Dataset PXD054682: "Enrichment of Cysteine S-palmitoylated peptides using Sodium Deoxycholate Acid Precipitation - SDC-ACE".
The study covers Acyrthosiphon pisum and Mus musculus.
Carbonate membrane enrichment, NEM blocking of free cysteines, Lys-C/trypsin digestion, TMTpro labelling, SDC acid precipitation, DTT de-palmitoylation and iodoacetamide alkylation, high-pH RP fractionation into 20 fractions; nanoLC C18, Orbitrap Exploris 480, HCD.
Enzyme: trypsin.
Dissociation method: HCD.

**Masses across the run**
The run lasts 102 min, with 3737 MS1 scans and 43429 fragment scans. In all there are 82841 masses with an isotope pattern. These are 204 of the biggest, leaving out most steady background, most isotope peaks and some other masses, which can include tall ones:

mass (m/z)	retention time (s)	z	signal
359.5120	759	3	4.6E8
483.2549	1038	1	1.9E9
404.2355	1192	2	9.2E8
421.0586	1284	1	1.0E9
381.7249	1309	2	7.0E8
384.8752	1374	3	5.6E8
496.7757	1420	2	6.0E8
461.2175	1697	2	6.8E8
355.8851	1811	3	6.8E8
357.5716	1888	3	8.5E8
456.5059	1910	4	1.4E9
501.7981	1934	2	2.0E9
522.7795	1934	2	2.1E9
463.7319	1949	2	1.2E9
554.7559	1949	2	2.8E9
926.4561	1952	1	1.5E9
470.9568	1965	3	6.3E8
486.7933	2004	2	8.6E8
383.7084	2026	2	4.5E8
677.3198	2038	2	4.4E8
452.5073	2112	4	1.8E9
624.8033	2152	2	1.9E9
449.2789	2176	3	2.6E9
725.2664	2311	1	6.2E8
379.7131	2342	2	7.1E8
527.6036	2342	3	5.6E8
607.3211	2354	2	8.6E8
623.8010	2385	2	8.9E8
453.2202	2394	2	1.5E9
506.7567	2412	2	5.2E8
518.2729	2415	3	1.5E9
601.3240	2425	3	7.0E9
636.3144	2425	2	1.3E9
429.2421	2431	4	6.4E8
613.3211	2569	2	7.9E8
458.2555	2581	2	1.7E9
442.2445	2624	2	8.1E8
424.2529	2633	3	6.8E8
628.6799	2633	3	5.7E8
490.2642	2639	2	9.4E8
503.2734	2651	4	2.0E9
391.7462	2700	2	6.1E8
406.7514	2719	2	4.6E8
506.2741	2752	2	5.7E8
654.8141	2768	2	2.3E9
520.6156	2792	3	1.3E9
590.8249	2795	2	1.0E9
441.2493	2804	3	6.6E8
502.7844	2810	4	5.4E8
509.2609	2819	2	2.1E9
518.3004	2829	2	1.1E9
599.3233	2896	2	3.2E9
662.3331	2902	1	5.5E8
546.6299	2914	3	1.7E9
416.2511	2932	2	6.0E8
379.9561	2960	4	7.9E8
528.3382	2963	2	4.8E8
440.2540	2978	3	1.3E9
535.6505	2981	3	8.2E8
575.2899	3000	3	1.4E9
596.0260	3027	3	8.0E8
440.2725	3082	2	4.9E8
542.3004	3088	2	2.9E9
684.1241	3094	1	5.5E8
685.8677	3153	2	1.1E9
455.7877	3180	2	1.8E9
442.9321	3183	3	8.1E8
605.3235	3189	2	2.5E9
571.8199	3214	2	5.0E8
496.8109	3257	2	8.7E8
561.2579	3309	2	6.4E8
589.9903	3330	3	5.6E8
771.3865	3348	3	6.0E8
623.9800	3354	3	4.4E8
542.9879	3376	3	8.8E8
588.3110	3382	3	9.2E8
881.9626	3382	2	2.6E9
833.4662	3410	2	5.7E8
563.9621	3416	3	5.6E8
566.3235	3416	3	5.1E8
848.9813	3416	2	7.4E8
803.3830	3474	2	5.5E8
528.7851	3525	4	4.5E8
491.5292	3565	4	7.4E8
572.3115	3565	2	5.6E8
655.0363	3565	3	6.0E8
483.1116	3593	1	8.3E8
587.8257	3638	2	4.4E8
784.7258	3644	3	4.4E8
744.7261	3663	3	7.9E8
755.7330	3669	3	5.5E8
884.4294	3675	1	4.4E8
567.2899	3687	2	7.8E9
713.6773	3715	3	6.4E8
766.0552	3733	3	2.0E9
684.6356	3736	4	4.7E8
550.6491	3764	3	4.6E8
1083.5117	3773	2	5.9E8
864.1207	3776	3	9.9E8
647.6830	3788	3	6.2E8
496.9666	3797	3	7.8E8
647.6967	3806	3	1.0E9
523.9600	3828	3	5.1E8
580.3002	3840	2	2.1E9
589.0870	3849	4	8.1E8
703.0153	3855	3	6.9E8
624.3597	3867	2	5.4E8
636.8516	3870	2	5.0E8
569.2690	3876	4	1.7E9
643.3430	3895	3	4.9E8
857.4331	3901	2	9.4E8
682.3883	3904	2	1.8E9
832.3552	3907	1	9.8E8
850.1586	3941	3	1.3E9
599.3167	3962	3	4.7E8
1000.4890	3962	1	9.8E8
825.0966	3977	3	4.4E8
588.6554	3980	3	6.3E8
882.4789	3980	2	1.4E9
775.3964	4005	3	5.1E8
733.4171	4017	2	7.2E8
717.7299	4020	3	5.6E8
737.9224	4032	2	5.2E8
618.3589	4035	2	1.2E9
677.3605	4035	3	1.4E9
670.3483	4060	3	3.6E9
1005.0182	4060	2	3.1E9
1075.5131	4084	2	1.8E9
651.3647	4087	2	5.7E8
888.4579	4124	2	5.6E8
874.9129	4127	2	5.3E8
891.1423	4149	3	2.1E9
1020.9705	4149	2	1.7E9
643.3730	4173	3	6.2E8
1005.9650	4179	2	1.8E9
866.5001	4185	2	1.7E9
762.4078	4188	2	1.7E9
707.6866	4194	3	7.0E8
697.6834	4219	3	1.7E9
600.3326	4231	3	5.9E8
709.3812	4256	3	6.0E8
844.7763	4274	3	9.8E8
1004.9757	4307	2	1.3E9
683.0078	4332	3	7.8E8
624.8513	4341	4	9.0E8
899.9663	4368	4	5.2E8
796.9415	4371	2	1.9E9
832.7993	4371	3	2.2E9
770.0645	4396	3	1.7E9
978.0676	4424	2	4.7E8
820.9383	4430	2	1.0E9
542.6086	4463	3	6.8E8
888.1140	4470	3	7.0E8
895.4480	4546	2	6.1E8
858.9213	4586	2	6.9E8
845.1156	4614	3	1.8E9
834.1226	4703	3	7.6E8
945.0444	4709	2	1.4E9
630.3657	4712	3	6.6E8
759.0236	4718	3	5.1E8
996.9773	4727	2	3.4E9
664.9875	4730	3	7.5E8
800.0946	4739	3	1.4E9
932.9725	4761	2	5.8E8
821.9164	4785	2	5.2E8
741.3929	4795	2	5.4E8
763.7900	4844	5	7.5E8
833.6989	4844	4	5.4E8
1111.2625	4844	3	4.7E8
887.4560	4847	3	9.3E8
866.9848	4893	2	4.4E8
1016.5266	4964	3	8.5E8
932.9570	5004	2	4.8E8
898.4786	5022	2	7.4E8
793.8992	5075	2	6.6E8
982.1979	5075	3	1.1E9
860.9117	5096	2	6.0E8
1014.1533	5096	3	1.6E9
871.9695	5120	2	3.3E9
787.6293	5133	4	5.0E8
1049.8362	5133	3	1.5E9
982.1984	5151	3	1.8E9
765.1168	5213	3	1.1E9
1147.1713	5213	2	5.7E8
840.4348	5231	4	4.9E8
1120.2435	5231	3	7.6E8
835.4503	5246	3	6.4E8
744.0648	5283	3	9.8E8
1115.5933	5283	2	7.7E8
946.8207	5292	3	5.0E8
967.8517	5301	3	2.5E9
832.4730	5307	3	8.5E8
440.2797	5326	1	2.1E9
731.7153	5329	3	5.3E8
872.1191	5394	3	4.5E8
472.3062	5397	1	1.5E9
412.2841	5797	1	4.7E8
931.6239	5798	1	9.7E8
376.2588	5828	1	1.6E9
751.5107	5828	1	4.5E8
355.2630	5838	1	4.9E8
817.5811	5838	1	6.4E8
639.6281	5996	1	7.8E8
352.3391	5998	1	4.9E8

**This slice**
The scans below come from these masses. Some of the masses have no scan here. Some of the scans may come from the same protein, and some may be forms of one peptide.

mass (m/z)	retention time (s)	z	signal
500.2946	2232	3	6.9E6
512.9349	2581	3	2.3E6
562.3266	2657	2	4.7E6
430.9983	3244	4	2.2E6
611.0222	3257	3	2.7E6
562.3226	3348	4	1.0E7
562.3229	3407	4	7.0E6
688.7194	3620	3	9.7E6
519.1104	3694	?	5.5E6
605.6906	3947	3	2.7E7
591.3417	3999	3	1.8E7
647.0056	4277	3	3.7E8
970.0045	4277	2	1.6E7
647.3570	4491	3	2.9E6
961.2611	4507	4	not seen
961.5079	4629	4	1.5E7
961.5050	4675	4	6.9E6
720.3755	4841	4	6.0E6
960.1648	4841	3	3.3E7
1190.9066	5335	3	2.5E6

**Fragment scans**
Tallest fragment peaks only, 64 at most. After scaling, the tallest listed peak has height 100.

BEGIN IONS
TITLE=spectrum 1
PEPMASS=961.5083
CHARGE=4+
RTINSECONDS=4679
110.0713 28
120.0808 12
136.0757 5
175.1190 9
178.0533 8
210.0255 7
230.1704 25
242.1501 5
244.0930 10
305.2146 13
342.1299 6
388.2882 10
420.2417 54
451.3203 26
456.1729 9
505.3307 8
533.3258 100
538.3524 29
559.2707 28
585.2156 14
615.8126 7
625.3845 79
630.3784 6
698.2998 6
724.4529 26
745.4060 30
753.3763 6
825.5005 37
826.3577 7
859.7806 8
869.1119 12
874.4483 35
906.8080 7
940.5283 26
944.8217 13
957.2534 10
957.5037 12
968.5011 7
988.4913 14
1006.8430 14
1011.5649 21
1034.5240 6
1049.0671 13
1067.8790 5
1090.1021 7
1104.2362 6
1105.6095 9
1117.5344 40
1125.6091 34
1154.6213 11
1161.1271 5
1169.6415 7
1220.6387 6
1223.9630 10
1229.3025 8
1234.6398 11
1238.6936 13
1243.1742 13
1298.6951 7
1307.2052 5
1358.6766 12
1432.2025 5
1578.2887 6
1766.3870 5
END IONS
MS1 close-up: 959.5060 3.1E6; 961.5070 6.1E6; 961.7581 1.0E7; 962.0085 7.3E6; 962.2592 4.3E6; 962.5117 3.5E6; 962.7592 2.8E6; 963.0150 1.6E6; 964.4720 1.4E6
Ion assignments: 451.32 is y1 +K[TMTpro]; 538.35 is y2 +S; 625.38 is y3 +S; 724.45 is y4 +V; 825.50 is y5 +T; 940.53 is y6 +D; 1011.56 is y7 +A; 1125.61 is y8 +N; 1238.69 is y9 +L; 1049.07 is y13 2+; 1105.61 is y14 2+ +I; 1169.64 is y15 2+ +Q; 1243.17 is y16 2+ +F; 1307.21 is y17 2+ +Q; 1104.24 is y23 3+; 420.24 is b1 +[TMTpro]-D; 533.33 is b2 +I; 630.38 is b3 +P; 745.41 is b4 +N[Deamidated]; 874.45 is b5 +E; 988.49 is b6 +N; 1117.53 is b7 +E; 1358.68 is b9 +LQ; 1090.10 is b13 2+; 1154.62 is b14 2+ +E; 1234.64 is b15 2+ +C[Carbamidomethyl]; 869.11 is b16 3+ +H; 906.81 is b17 3+ +L; 944.82 is b18 3+ +N; 968.50 is b19 3+ +A; 1006.84 is b20 3+ +D; 1161.13 is y15-NH3 2+; 1298.70 is y17-NH3 2+; 505.33 is a2; 957.25 is precursor-NH3 4+; 242.15 is internal LQ; 244.09 is internal EN; 342.13 is internal PN[Deamidated]E; 456.17 is internal PN[Deamidated]EN; 585.22 is internal PN[Deamidated]ENE; 698.30 is internal PN[Deamidated]ENEL; 110.07 is Imm-H; 120.08 is Imm-F; 305.21 is whole tag; 957.50 is precursor-NH3 4+ isotope
Putative IDs:
1. [TMTpro]-DIPN[Deamidated]ENELQFQIK[TMTpro]EC[Carbamidomethyl]HLNADTVSSK[TMTpro] 0.99

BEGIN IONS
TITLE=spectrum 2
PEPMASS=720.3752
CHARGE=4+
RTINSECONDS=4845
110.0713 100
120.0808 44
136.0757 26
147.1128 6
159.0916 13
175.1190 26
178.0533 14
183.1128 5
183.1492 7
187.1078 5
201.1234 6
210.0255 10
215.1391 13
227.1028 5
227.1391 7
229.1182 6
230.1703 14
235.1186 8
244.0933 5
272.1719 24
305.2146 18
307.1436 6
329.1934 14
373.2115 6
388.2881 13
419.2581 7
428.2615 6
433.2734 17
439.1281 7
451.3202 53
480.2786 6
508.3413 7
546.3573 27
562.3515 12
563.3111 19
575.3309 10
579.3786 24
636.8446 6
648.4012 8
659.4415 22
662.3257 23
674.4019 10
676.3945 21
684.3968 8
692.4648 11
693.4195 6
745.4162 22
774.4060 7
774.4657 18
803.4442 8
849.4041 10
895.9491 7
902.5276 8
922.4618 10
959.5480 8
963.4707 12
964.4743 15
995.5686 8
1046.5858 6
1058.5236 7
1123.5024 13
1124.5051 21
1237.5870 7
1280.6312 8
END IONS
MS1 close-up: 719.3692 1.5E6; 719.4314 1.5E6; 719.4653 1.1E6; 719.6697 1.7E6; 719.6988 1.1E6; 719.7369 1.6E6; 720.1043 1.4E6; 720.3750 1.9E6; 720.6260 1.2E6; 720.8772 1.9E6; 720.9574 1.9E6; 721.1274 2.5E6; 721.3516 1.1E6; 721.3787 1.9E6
Ion assignments: 451.32 is y1 +K[TMTpro]; 579.38 is y2 +Q; 692.46 is y3 +L; 995.57 is y6 +SSE; 433.27 is b1 +[TMTpro]-Q; 546.36 is b2 +L; 659.44 is b3 +L; 774.47 is b4 +D; 902.53 is b5 +Q; 959.55 is b6 +G; 1046.59 is b7 +S; 562.35 is y2-NH3; 439.13 is internal C[Carbamidomethyl]YD; 136.08 is Imm-Y; 305.21 is whole tag
Putative IDs:
1. [TMTpro]-QLLDQGSSQC[Carbamidomethyl]YDALSSELQK[TMTpro] 0.99

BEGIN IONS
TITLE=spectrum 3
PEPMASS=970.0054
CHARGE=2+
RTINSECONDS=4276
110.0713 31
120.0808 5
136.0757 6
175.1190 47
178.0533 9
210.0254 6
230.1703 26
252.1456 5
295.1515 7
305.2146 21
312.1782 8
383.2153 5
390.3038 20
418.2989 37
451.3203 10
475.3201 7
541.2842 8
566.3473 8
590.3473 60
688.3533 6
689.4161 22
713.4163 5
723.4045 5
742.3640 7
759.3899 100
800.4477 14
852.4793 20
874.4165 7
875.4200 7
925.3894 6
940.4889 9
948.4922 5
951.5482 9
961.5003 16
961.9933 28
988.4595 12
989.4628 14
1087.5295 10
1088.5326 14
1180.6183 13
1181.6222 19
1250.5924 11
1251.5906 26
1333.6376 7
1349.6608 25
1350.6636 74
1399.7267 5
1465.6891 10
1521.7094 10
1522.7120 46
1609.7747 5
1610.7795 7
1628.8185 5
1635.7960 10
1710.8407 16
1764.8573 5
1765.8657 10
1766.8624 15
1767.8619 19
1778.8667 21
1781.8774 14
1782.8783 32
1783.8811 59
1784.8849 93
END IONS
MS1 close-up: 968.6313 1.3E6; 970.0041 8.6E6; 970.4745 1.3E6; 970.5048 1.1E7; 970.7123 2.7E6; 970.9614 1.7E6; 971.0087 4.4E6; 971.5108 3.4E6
Ion assignments: 175.12 is y1 +R; 312.18 is y2 +H; 383.22 is y3 +A; 541.28 is y5 +GT; 688.35 is y6 +F; 759.39 is y7 +A; 874.42 is y8 +D; 988.46 is y9 +N; 1087.53 is y10 +V; 1250.59 is y11 +Y; 1349.66 is y12 +V; 1521.71 is y14 +GD; 418.30 is b1 +[TMTpro]-L; 475.32 is b2 +G; 590.35 is b3 +D; 689.42 is b4 +V; 852.48 is b5 +Y; 951.55 is b6 +V; 1180.62 is b8 +ND; 295.15 is y2-NH3; 742.36 is y7-NH3; 390.30 is a1; 110.07 is Imm-H; 120.08 is Imm-F; 136.08 is Imm-Y; 305.21 is whole tag; 875.42 is y8 isotope; 989.46 is y9 isotope; 1181.62 is b8 isotope
Putative IDs:
1. [TMTpro]-LGDVYVNDAFGTAHR 0.99

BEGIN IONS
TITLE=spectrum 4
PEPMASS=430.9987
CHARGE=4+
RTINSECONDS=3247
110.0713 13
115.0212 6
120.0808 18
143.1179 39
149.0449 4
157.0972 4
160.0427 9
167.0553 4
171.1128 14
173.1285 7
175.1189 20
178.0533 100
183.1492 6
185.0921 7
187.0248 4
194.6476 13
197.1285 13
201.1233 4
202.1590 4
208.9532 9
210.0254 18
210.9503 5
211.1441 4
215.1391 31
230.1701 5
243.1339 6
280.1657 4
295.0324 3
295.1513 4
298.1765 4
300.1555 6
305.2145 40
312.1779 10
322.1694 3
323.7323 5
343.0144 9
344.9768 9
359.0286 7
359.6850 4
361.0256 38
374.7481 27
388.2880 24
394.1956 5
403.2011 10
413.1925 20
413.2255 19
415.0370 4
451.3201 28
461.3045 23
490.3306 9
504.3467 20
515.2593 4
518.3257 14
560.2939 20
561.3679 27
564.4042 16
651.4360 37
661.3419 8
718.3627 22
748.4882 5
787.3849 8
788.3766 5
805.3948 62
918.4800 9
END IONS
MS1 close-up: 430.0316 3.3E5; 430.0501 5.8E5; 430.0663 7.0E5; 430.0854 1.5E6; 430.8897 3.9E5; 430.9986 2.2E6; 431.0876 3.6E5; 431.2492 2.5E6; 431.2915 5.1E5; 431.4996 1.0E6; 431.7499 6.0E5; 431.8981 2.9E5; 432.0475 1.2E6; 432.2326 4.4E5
Ion assignments: 175.12 is y1 +R; 312.18 is y2 +H; 413.23 is y3 +T; 560.29 is y4 +F; 661.34 is y5 +T; 718.36 is y6 +G; 359.69 is y6 2+; 805.39 is y7 +S; 403.20 is y7 2+; 918.48 is y8 +I; 504.35 is b2 +AK[TMTpro]; 561.37 is b3 +G; 295.15 is y2-NH3; 322.17 is y5-H2O 2+; 787.38 is y7-H2O; 394.20 is y7-H2O 2+; 515.26 is y9-H2O 2+; 300.16 is internal GLE; 110.07 is Imm-H; 120.08 is Imm-F; 305.21 is whole tag
Putative IDs:
1. AK[TMTpro]GLEISGTFTHR 0.99

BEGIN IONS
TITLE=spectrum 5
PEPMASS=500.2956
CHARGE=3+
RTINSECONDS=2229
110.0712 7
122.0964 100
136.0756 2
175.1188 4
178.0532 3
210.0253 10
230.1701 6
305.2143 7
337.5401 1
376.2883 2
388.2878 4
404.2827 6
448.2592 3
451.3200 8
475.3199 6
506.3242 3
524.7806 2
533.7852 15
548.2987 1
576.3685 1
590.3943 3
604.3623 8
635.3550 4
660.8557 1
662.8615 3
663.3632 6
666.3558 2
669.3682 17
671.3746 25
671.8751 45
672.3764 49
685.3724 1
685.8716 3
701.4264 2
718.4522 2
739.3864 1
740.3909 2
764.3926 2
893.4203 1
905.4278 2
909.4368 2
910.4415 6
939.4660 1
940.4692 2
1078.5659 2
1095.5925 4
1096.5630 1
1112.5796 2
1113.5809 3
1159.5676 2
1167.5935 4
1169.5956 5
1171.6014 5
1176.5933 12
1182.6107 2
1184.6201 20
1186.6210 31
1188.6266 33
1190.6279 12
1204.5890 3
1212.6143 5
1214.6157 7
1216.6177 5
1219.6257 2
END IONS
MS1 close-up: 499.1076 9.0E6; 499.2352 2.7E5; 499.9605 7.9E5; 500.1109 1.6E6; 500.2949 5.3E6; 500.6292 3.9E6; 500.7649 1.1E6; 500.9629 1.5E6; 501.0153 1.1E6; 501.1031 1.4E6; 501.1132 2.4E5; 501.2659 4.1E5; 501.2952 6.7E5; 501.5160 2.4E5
Ion assignments: 451.32 is y1 +K[TMTpro]; 448.26 is y4 2+ +C[Carbamidomethyl]QR; 1095.59 is y6 +AE; 548.30 is y6 2+; 404.28 is b1 +[TMTpro]-V; 475.32 is b2 +A; 604.36 is b3 +E; 764.39 is b4 +C[Carbamidomethyl]; 524.78 is b6 2+ +QR; 590.39 is y2-NH3; 718.45 is y3-NH3; 1078.57 is y6-NH3; 376.29 is a1; 576.37 is a3; 305.21 is whole tag
Putative IDs:
1. [TMTpro]-VAEC[Carbamidomethyl]QRK[TMTpro] 0.90

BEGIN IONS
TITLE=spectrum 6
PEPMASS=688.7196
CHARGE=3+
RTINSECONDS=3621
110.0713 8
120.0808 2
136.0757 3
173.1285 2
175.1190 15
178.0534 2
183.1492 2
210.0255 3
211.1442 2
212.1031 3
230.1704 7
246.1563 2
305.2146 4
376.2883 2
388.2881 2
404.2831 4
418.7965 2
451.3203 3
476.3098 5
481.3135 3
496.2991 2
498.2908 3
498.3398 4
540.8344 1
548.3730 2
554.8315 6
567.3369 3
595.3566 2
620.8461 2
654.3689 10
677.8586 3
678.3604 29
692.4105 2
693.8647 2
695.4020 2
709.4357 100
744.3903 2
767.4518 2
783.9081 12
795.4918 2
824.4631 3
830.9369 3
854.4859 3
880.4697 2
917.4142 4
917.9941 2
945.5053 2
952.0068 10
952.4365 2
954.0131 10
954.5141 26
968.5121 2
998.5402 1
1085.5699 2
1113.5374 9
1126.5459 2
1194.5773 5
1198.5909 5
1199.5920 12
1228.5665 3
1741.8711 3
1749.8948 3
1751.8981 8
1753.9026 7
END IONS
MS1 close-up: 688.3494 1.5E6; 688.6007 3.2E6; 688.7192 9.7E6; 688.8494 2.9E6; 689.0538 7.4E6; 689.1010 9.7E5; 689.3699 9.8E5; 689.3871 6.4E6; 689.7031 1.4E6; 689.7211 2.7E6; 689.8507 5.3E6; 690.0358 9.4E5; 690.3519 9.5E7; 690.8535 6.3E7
Ion assignments: 175.12 is y1 +R; 498.34 is y4 +PLI; 709.44 is y6 +PN; 824.46 is y7 +D; 1113.54 is y9 +C[Carbamidomethyl]E; 1228.57 is y10 +D; 830.94 is y11 2+ +K[TMTpro]; 404.28 is b1 +[TMTpro]-V; 418.80 is b2 2+ +K[TMTpro]; 476.31 is b3 2+ +D; 620.85 is b5 2+ +C[Carbamidomethyl]E; 678.36 is b6 2+ +D; 783.91 is b8 2+ +PN; 481.31 is y4-NH3; 595.36 is y5-NH3; 692.41 is y6-NH3; 880.47 is b10-NH3 2+; 376.29 is a1; 183.15 is internal PL-CO; 211.14 is internal PL; 212.10 is internal PN; 305.21 is whole tag
Putative IDs:
1. [TMTpro]-VK[TMTpro]DC[Carbamidomethyl]EDPNPLIR 0.99

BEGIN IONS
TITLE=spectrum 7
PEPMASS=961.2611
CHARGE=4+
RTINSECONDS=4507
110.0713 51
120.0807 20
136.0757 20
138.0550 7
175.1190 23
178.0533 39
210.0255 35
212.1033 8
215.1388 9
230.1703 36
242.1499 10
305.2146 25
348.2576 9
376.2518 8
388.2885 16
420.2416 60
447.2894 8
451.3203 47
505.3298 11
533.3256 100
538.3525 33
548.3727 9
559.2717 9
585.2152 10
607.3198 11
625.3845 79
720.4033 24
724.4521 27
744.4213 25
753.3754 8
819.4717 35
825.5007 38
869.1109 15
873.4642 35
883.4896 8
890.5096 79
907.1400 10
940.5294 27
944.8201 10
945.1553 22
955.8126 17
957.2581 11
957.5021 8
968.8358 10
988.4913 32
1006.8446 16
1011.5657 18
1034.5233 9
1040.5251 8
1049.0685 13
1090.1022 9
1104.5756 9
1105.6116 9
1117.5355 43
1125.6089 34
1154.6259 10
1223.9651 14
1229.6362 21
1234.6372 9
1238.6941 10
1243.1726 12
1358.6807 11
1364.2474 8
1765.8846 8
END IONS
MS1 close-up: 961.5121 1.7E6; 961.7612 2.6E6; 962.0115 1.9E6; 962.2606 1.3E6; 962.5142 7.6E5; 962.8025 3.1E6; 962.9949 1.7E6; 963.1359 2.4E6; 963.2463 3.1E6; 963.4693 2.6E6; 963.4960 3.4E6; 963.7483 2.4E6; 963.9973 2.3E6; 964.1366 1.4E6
Relative to scan 1, this peptide measures about 0.99 Da lighter. The peaks in common include that scan's y5, y6, y7, y8, y9, y13 2+, y14 2+ and y16 2+. Moved by the same mass: that scan's b4 to 744.42, b5 to 873.46.
Ion assignments: 451.32 is y1 +K[TMTpro]; 538.35 is y2 +S; 625.38 is y3 +S; 724.45 is y4 +V; 825.50 is y5 +T; 940.53 is y6 +D; 1011.57 is y7 +A; 1125.61 is y8 +N; 1238.69 is y9 +L; 1049.07 is y13 2+; 1105.61 is y14 2+ +I; 1243.17 is y16 2+ +FQ; 420.24 is b1 +[TMTpro]-D; 533.33 is b2 +I; 744.42 is b4 +PN; 873.46 is b5 +E; 1229.64 is b8 +NEL; 505.33 is a2; 212.10 is internal PN; 242.15 is internal LQ; 110.07 is Imm-H; 120.08 is Imm-F; 305.21 is whole tag
Putative IDs:
1. [TMTpro]-DIPNENELQFQIK[TMTpro]EC[Carbamidomethyl]HLNADTVSSK[TMTpro] 0.99

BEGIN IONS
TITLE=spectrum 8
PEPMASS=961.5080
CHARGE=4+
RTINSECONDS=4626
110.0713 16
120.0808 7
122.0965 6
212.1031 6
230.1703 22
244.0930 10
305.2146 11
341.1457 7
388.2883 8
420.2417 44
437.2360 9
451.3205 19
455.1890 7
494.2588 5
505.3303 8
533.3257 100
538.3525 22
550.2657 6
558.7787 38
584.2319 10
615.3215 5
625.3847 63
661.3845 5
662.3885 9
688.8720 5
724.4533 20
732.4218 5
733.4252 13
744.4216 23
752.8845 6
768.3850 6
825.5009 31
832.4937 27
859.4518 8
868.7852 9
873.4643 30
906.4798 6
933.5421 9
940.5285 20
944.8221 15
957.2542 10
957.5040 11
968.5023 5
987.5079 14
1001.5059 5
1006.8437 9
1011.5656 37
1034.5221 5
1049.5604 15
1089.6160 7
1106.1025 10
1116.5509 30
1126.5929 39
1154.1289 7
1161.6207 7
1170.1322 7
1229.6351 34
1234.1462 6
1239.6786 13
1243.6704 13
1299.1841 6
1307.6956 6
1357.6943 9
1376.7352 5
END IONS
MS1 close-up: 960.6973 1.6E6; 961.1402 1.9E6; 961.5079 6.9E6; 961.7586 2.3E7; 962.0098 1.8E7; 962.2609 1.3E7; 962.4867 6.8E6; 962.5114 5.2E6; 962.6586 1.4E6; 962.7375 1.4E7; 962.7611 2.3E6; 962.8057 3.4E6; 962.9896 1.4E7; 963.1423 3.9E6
Same precursor as scan 1. A modification may sit on another residue here, which would move the fragments between the two sites. The peaks in common include that scan's b20 3+, y1, y2, y3, y4, y5, y6 and y7.
Ion assignments: 451.32 is y1 +K[TMTpro]; 538.35 is y2 +S; 625.38 is y3 +S; 724.45 is y4 +V; 825.50 is y5 +T; 940.53 is y6 +D; 1011.57 is y7 +A; 1126.59 is y8 +N[Deamidated]; 1239.68 is y9 +L; 1376.74 is y10 +H; 688.87 is y10 2+; 1049.56 is y13 2+ +K[TMTpro]EC[Carbamidomethyl]; 1106.10 is y14 2+ +I; 1170.13 is y15 2+ +Q; 1243.67 is y16 2+ +F; 1307.70 is y17 2+ +Q; 420.24 is b1 +[TMTpro]-D; 533.33 is b2 +I; 744.42 is b4 +PN; 873.46 is b5 +E; 987.51 is b6 +N; 1116.55 is b7 +E; 1229.64 is b8 +L; 1357.69 is b9 +Q; 1089.62 is b13 2+; 1154.13 is b14 2+ +E; 1234.15 is b15 2+ +C[Carbamidomethyl]; 868.79 is b16 3+ +H; 906.48 is b17 3+ +L; 944.82 is b18 3+ +N[Deamidated]; 968.50 is b19 3+ +A; 1006.84 is b20 3+ +D; 1161.62 is y15-NH3 2+; 1299.18 is y17-NH3 2+; 505.33 is a2; 957.25 is precursor-NH3 4+; 212.10 is internal PN; 244.09 is internal NE; 341.15 is internal PNE; 455.19 is internal PNEN; 584.23 is internal PNENE; 110.07 is Imm-H; 120.08 is Imm-F; 305.21 is whole tag; 957.50 is precursor-NH3 4+ isotope
Putative IDs:
1. [TMTpro]-DIPNENELQFQIK[TMTpro]EC[Carbamidomethyl]HLN[Deamidated]ADTVSSK[TMTpro] 0.99

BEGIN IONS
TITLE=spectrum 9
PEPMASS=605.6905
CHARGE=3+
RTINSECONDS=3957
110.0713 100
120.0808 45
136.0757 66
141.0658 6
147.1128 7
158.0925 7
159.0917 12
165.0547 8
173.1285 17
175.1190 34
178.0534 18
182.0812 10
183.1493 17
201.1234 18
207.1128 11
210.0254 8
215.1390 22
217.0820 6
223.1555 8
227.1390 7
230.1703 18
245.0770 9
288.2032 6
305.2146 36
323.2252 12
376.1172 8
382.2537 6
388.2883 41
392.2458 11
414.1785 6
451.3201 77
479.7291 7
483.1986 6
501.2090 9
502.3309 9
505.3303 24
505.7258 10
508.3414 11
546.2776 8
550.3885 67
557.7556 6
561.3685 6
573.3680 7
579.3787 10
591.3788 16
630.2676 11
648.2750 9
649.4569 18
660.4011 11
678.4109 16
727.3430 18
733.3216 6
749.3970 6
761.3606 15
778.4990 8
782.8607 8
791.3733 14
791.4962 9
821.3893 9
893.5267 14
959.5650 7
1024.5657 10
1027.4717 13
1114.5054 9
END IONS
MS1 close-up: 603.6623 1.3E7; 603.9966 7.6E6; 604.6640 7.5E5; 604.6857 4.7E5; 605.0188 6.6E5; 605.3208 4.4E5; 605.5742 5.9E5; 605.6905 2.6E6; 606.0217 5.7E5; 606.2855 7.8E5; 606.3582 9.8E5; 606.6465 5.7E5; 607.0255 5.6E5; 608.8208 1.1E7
Ion assignments: 451.32 is y1 +K[TMTpro]; 550.39 is y2 +V; 649.46 is y3 +V; 778.50 is y4 +E; 893.53 is y5 +D; 1024.57 is y6 +M; 591.38 is b3 +GTK[TMTpro]; 678.41 is b4 +S; 791.50 is b5 +L; 141.07 is b2-H2O; 573.37 is b3-H2O; 660.40 is b4-H2O; 376.12 is internal MDE; 305.21 is whole tag
Putative IDs:
1. GTK[TMTpro]SLMDEVVK[TMTpro] 0.99

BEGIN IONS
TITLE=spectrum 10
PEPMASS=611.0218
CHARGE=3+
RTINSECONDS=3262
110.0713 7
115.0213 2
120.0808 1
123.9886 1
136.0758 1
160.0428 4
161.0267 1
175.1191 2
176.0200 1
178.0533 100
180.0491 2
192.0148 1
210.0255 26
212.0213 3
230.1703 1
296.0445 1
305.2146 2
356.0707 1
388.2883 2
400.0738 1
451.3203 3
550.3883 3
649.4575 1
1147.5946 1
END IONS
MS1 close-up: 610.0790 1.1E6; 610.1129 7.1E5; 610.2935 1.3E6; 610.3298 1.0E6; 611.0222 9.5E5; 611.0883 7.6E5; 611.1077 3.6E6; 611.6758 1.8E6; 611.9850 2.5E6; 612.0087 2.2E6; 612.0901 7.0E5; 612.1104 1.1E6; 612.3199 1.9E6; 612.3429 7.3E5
Against scan 9, the neutral mass is about 15.99 Da heavier. The peaks in common include that scan's y1, y2 and y3.
Ion assignments: 451.32 is y1 +K[TMTpro]; 550.39 is y2 +V; 649.46 is y3 +V; 305.21 is whole tag
Putative IDs:
1. GTK[TMTpro]SLM[Oxidation]DEVVK[TMTpro] 0.60

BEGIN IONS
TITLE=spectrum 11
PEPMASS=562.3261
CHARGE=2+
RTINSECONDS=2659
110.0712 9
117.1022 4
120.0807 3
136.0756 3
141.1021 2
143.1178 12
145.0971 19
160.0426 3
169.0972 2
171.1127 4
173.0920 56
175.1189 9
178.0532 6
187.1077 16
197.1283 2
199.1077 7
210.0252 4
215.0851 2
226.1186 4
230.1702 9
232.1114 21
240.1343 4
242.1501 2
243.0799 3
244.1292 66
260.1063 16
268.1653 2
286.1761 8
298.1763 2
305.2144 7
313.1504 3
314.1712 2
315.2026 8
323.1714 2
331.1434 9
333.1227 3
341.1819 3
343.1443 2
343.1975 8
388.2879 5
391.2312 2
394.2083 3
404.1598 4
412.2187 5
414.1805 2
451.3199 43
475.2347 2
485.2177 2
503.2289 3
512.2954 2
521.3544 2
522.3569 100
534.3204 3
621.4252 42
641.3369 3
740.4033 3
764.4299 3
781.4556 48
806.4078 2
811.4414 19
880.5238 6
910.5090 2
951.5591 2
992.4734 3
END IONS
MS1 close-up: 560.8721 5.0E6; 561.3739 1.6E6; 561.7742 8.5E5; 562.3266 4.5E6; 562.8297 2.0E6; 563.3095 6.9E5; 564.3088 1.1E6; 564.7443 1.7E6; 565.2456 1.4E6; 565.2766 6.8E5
Ion assignments: 451.32 is y1 +K[TMTpro]; 522.36 is y2 +A; 621.43 is y3 +V; 781.46 is y4 +C[Carbamidomethyl]; 391.23 is y4 2+; 880.52 is y5 +V; 951.56 is y6 +A; 173.09 is b2 +TA; 244.13 is b3 +A; 343.20 is b4 +V; 503.23 is b5 +C[Carbamidomethyl]; 764.43 is y4-NH3; 226.12 is b3-H2O; 485.22 is b5-H2O; 145.10 is a2; 315.20 is a4; 475.23 is a5; 143.12 is internal AV-CO; 171.11 is internal AV; 232.11 is internal VC[Carbamidomethyl]-CO; 242.15 is internal AAV; 260.11 is internal VC[Carbamidomethyl]; 331.14 is internal AVC[Carbamidomethyl]; 305.21 is whole tag
Putative IDs:
1. TAAVC[Carbamidomethyl]VAK[TMTpro] 0.99

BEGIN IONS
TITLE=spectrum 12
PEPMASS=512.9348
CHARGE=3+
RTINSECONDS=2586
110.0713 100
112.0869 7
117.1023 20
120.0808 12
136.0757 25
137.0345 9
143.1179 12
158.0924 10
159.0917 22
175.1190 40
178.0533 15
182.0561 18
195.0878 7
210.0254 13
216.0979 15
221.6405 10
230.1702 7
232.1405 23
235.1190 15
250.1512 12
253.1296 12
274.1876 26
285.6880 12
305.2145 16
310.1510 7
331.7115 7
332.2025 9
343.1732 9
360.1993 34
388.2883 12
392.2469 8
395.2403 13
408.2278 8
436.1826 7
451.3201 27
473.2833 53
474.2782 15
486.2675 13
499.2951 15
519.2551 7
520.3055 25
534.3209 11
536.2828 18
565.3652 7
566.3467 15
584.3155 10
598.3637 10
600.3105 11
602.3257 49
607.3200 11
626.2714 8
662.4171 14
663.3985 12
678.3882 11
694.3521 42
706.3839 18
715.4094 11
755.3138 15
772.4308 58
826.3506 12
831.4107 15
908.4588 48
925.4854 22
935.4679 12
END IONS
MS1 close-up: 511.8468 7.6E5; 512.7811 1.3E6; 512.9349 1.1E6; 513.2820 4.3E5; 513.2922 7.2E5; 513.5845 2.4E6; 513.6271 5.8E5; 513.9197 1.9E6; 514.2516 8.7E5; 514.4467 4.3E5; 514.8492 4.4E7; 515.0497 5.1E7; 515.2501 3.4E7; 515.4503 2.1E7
Ion assignments: 175.12 is y1 +R; 536.28 is y4 +PYT; 607.32 is y5 +A; 694.35 is y6 +S; 831.41 is y7 +H; 392.25 is b1 +[TMTpro]-S; 520.31 is b2 +Q; 706.38 is b3 +W; 158.09 is y1-NH3; 519.26 is y4-NH3; 678.39 is a3; 110.07 is Imm-H; 112.09 is Imm-R-NH3; 136.08 is Imm-Y; 159.09 is Imm-W; 305.21 is whole tag
Putative IDs:
1. [TMTpro]-SQWHSAPYTR 0.99

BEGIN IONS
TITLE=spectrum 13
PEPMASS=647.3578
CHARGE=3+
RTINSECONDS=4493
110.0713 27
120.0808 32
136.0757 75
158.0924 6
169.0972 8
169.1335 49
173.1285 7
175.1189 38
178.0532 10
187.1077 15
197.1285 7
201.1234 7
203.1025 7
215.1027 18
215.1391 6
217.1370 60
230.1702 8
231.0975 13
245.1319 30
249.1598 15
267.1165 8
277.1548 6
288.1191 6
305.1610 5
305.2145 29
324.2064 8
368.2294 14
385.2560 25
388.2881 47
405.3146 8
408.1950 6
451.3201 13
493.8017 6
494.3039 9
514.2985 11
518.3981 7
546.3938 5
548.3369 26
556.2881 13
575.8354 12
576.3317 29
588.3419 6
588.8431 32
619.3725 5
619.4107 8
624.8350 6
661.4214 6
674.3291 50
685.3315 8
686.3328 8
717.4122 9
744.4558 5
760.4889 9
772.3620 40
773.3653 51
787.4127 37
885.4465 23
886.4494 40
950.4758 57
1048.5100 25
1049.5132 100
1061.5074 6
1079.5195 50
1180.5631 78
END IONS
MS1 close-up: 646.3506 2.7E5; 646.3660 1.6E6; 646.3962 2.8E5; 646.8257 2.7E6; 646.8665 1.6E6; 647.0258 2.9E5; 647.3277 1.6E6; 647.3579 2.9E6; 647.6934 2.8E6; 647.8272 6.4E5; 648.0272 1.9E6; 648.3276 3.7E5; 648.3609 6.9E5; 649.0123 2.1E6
Ion assignments: 175.12 is y1 +R; 385.26 is y3 +PL; 514.30 is y4 +E; 674.33 is y5 +C[Carbamidomethyl]; 787.41 is y6 +L; 950.48 is y7 +Y; 1079.52 is y8 +E; 1180.56 is y9 +T; 215.10 is b2 +VD; 324.21 is b3 2+ +K[TMTpro]; 760.49 is b4 +I; 158.09 is y1-NH3; 368.23 is y3-NH3; 1061.51 is y8-H2O; 187.11 is a2; 619.41 is a3; 661.42 is internal DK[TMTpro]I; 136.08 is Imm-Y; 305.21 is whole tag
Putative IDs:
1. VDK[TMTpro]ITEYLC[Carbamidomethyl]EPLR 0.99

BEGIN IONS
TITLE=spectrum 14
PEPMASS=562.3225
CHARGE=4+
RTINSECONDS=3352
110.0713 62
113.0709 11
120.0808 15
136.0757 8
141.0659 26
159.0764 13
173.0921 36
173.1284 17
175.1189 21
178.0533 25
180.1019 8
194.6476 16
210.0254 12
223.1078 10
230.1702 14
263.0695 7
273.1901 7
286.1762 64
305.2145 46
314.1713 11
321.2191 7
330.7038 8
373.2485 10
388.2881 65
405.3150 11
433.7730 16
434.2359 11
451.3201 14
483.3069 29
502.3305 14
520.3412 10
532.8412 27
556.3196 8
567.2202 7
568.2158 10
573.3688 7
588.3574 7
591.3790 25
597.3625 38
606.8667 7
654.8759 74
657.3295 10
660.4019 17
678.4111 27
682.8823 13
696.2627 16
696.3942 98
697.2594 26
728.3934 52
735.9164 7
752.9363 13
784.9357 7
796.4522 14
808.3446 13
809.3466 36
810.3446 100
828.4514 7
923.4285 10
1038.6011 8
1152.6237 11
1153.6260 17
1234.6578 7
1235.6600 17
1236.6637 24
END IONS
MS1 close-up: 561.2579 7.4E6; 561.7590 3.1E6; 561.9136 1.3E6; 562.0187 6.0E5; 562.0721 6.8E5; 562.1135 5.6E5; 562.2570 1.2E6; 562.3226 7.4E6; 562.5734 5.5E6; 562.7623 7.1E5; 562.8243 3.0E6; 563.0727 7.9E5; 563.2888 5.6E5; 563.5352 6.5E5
Ion assignments: 175.12 is y1 +R; 434.24 is y4 +ATS; 433.77 is y5 2+ +K[TMTpro]; 483.31 is y6 2+ +V; 532.84 is y7 2+ +V; 597.36 is y8 2+ +E; 654.88 is y9 2+ +D; 728.39 is y10 2+ +M[Oxidation]; 784.94 is y11 2+ +L; 828.45 is y12 2+ +S; 159.08 is b2 +GT; 591.38 is b3 +K[TMTpro]; 678.41 is b4 +S; 588.36 is y8-H2O 2+; 696.39 is y10-CH4SO 2+; 752.94 is y11-CH4SO 2+; 796.45 is y12-CH4SO 2+; 141.07 is b2-H2O; 573.37 is b3-H2O; 660.40 is b4-H2O; 330.70 is b4-H2O 2+; 305.21 is whole tag
Putative IDs:
1. GTK[TMTpro]SLM[Oxidation]DEVVK[TMTpro]ATSR 0.99

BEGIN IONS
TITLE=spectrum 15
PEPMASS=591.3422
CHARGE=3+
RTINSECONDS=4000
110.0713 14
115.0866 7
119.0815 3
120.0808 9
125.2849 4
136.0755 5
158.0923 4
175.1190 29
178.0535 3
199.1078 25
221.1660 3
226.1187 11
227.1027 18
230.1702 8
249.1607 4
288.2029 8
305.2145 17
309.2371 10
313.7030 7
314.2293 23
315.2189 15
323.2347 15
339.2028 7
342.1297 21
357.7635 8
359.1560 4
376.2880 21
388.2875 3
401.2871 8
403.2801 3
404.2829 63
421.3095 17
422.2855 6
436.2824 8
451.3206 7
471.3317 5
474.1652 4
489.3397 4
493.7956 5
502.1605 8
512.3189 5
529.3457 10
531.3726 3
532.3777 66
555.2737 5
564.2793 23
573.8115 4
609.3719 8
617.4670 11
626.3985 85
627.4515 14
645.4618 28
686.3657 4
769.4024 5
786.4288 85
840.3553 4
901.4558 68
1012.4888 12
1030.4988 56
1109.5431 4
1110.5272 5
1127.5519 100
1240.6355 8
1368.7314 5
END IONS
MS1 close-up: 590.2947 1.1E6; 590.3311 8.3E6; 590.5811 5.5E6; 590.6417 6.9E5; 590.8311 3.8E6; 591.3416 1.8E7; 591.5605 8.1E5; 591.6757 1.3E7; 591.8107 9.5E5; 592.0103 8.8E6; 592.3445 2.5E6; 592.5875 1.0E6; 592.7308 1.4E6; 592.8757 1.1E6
Ion assignments: 175.12 is y1 +R; 288.20 is y2 +L; 401.29 is y3 +L; 529.35 is y4 +Q; 626.40 is y5 +P; 313.70 is y5 2+; 786.43 is y6 +C[Carbamidomethyl]; 901.46 is y7 +D; 1030.50 is y8 +E; 1127.55 is y9 +P; 564.28 is y9 2+; 1240.64 is y10 +L; 532.38 is b2 +VK[TMTpro]; 645.46 is b3 +L; 323.23 is b3 2+; 436.28 is b5 2+ +PE; 493.80 is b6 2+ +D; 573.81 is b7 2+ +C[Carbamidomethyl]; 686.37 is b9 2+ +PQ; 158.09 is y1-NH3; 512.32 is y4-NH3; 609.37 is y5-NH3; 769.40 is y6-NH3; 1012.49 is y8-H2O; 1109.54 is y9-H2O; 1110.53 is y9-NH3; 555.27 is y9-H2O 2+; 627.45 is b3-H2O; 314.23 is b3-H2O 2+; 617.47 is a3; 199.11 is internal PE-CO; 226.12 is internal PQ; 227.10 is internal PE; 339.20 is internal PQL; 342.13 is internal PED; 502.16 is internal PEDC[Carbamidomethyl]; 305.21 is whole tag
Putative IDs:
1. VK[TMTpro]LPEDC[Carbamidomethyl]PQLLR 0.99

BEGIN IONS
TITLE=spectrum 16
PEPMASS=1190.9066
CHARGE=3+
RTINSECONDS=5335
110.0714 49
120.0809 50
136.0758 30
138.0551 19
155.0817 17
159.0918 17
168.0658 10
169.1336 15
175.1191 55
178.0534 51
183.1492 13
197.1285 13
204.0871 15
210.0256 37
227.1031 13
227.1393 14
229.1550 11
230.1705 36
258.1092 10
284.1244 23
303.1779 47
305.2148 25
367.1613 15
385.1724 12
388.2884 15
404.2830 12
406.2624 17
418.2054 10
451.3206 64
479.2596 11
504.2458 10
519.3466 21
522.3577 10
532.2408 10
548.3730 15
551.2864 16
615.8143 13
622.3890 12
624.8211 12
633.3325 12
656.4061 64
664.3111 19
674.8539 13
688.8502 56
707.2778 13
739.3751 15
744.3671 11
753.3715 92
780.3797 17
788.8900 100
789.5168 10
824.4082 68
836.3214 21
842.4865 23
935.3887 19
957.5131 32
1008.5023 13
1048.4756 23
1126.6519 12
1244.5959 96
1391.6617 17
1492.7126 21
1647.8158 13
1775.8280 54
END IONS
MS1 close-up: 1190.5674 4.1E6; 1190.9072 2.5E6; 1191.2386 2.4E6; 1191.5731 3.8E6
Ion assignments: 175.12 is y1 +R; 303.18 is y3 +GA; 418.21 is y4 +D; 707.28 is y6 +C[Carbamidomethyl]E; 836.32 is y7 +E; 935.39 is y8 +V; 1048.48 is y9 +L; 1244.60 is y11 +PV; 1391.66 is y12 +F; 1492.71 is y13 +T; 1775.83 is y16 +PGE; 406.26 is b1 +[TMTpro]-T; 519.35 is b2 +I; 656.41 is b3 +H; 842.49 is b4 +W; 957.51 is b5 +N[Deamidated]; 479.26 is b5 2+; 551.29 is b7 2+ +GS; 624.82 is b8 2+ +F; 688.85 is b9 2+ +Q; 753.37 is b10 2+ +E; 788.89 is b11 2+ +A; 1647.82 is b12 +A; 824.41 is b12 2+; 615.81 is b8-H2O 2+; 744.37 is b10-H2O 2+; 780.38 is b11-NH3 2+; 155.08 is internal PG; 169.13 is internal PV-CO; 197.13 is internal PV; 258.11 is internal QE; 284.12 is internal PGE; 385.17 is internal PGET; 532.24 is internal PGETF; 110.07 is Imm-H; 120.08 is Imm-F; 159.09 is Imm-W; 305.21 is whole tag
Putative IDs:
1. [TMTpro]-TIHWN[Deamidated]GSFQEAAFPGETFPVLVEC[Carbamidomethyl]EDGAR picked at isotope +1 0.90

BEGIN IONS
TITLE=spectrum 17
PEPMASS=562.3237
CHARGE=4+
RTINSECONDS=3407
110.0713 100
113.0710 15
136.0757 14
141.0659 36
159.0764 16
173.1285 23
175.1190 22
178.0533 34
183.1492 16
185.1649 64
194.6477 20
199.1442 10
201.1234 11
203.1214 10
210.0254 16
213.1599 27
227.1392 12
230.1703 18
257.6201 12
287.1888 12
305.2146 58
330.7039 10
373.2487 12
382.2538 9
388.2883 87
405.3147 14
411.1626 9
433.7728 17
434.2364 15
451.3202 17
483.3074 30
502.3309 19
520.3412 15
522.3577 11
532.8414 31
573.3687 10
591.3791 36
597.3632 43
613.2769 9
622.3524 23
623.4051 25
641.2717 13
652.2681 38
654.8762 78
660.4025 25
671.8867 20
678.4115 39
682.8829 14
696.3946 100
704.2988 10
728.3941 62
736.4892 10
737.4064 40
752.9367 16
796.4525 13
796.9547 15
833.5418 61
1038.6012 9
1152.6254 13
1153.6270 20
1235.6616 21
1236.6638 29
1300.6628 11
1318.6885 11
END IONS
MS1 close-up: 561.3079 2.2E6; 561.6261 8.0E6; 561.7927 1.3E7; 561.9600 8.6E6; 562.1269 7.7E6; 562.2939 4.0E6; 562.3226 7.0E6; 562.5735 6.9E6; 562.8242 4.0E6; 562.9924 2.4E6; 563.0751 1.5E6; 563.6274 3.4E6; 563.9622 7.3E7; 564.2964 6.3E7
The same precursor as scan 14. Shared peaks include that scan's y1, y4, y5 2+, y6 2+, y7 2+, y8 2+, y9 2+ and y10 2+.
Ion assignments: 175.12 is y1 +R; 434.24 is y4 +ATS; 433.77 is y5 2+ +K[TMTpro]; 483.31 is y6 2+ +V; 532.84 is y7 2+ +V; 597.36 is y8 2+ +E; 654.88 is y9 2+ +D; 728.39 is y10 2+ +M[Oxidation]; 159.08 is b2 +GT; 591.38 is b3 +K[TMTpro]; 678.41 is b4 +S; 696.39 is y10-CH4SO 2+; 141.07 is b2-H2O; 573.37 is b3-H2O; 287.19 is b3-H2O 2+; 660.40 is b4-H2O; 330.70 is b4-H2O 2+; 305.21 is whole tag
Putative IDs:
1. GTK[TMTpro]SLM[Oxidation]DEVVK[TMTpro]ATSR 0.99

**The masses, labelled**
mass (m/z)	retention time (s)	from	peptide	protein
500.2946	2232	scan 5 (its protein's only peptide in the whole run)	[TMTpro]-VAEC[Carbamidomethyl]QRK[TMTpro]	Cdc37 (rests on one peptide)
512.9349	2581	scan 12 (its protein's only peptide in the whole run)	[TMTpro]-SQWHSAPYTR	Paox (rests on one peptide)
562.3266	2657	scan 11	TAAVC[Carbamidomethyl]VAK[TMTpro]	Ap2b1 (or a close relative)
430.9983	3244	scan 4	AK[TMTpro]GLEISGTFTHR	Ap2b1
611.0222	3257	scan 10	GTK[TMTpro]SLM[Oxidation]DEVVK[TMTpro] (uncertain)	Pgk1, if the peptide is right
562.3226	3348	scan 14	GTK[TMTpro]SLM[Oxidation]DEVVK[TMTpro]ATSR	Pgk1
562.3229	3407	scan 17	GTK[TMTpro]SLM[Oxidation]DEVVK[TMTpro]ATSR	Pgk1
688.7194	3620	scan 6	[TMTpro]-VK[TMTpro]DC[Carbamidomethyl]EDPNPLIR	Ap2b1 (or a close relative)
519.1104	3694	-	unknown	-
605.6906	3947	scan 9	GTK[TMTpro]SLMDEVVK[TMTpro]	Pgk1
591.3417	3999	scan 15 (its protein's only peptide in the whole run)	VK[TMTpro]LPEDC[Carbamidomethyl]PQLLR	Plxna4 (rests on one peptide)
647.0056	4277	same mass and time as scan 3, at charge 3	[TMTpro]-LGDVYVNDAFGTAHR	Pgk1 (or a close relative)
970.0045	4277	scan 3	[TMTpro]-LGDVYVNDAFGTAHR	Pgk1 (or a close relative)
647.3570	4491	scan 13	VDK[TMTpro]ITEYLC[Carbamidomethyl]EPLR	Ap2b1 (or a close relative)
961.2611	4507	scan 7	[TMTpro]-DIPNENELQFQIK[TMTpro]EC[Carbamidomethyl]HLNADTVSSK[TMTpro]	Ap2b1
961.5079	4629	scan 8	[TMTpro]-DIPNENELQFQIK[TMTpro]EC[Carbamidomethyl]HLN[Deamidated]ADTVSSK[TMTpro]	Ap2b1
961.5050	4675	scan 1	[TMTpro]-DIPN[Deamidated]ENELQFQIK[TMTpro]EC[Carbamidomethyl]HLNADTVSSK[TMTpro]	Ap2b1
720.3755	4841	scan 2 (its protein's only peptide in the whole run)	[TMTpro]-QLLDQGSSQC[Carbamidomethyl]YDALSSELQK[TMTpro]	Gnpat (rests on one peptide)
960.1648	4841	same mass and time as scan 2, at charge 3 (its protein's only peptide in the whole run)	[TMTpro]-QLLDQGSSQC[Carbamidomethyl]YDALSSELQK[TMTpro]	Gnpat (rests on one peptide)
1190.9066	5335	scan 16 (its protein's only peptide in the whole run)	[TMTpro]-TIHWN[Deamidated]GSFQEAAFPGETFPVLVEC[Carbamidomethyl]EDGAR picked at isotope +1	Paox (rests on one peptide)

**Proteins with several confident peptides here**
- Scans 1, 4, 6, 7, 8, 11 and 13: 5 peptides of AP-2 complex subunit beta (Ap2b1, Q9DBG3). These scans cover residues 92-103, 115-127, 140-147, 720-732 and 843-867 of its 937 residues. 3 of the peptides could also come from a close relative.
- Scans 3, 9, 14 and 17: 3 peptides of Phosphoglycerate kinase 1 (Pgk1, P09411). These scans cover residues 157-171 and 351-365 of its 417 residues. 1 of the peptides could also come from a close relative. Scan 10 may belong here too.
- Scans 12 and 16: 2 peptides of Peroxisomal N(1)-acetyl-spermine/spermidine oxidase (Paox, Q8C0L6). These scans cover residues 242-270 and 418-427 of its 504 residues.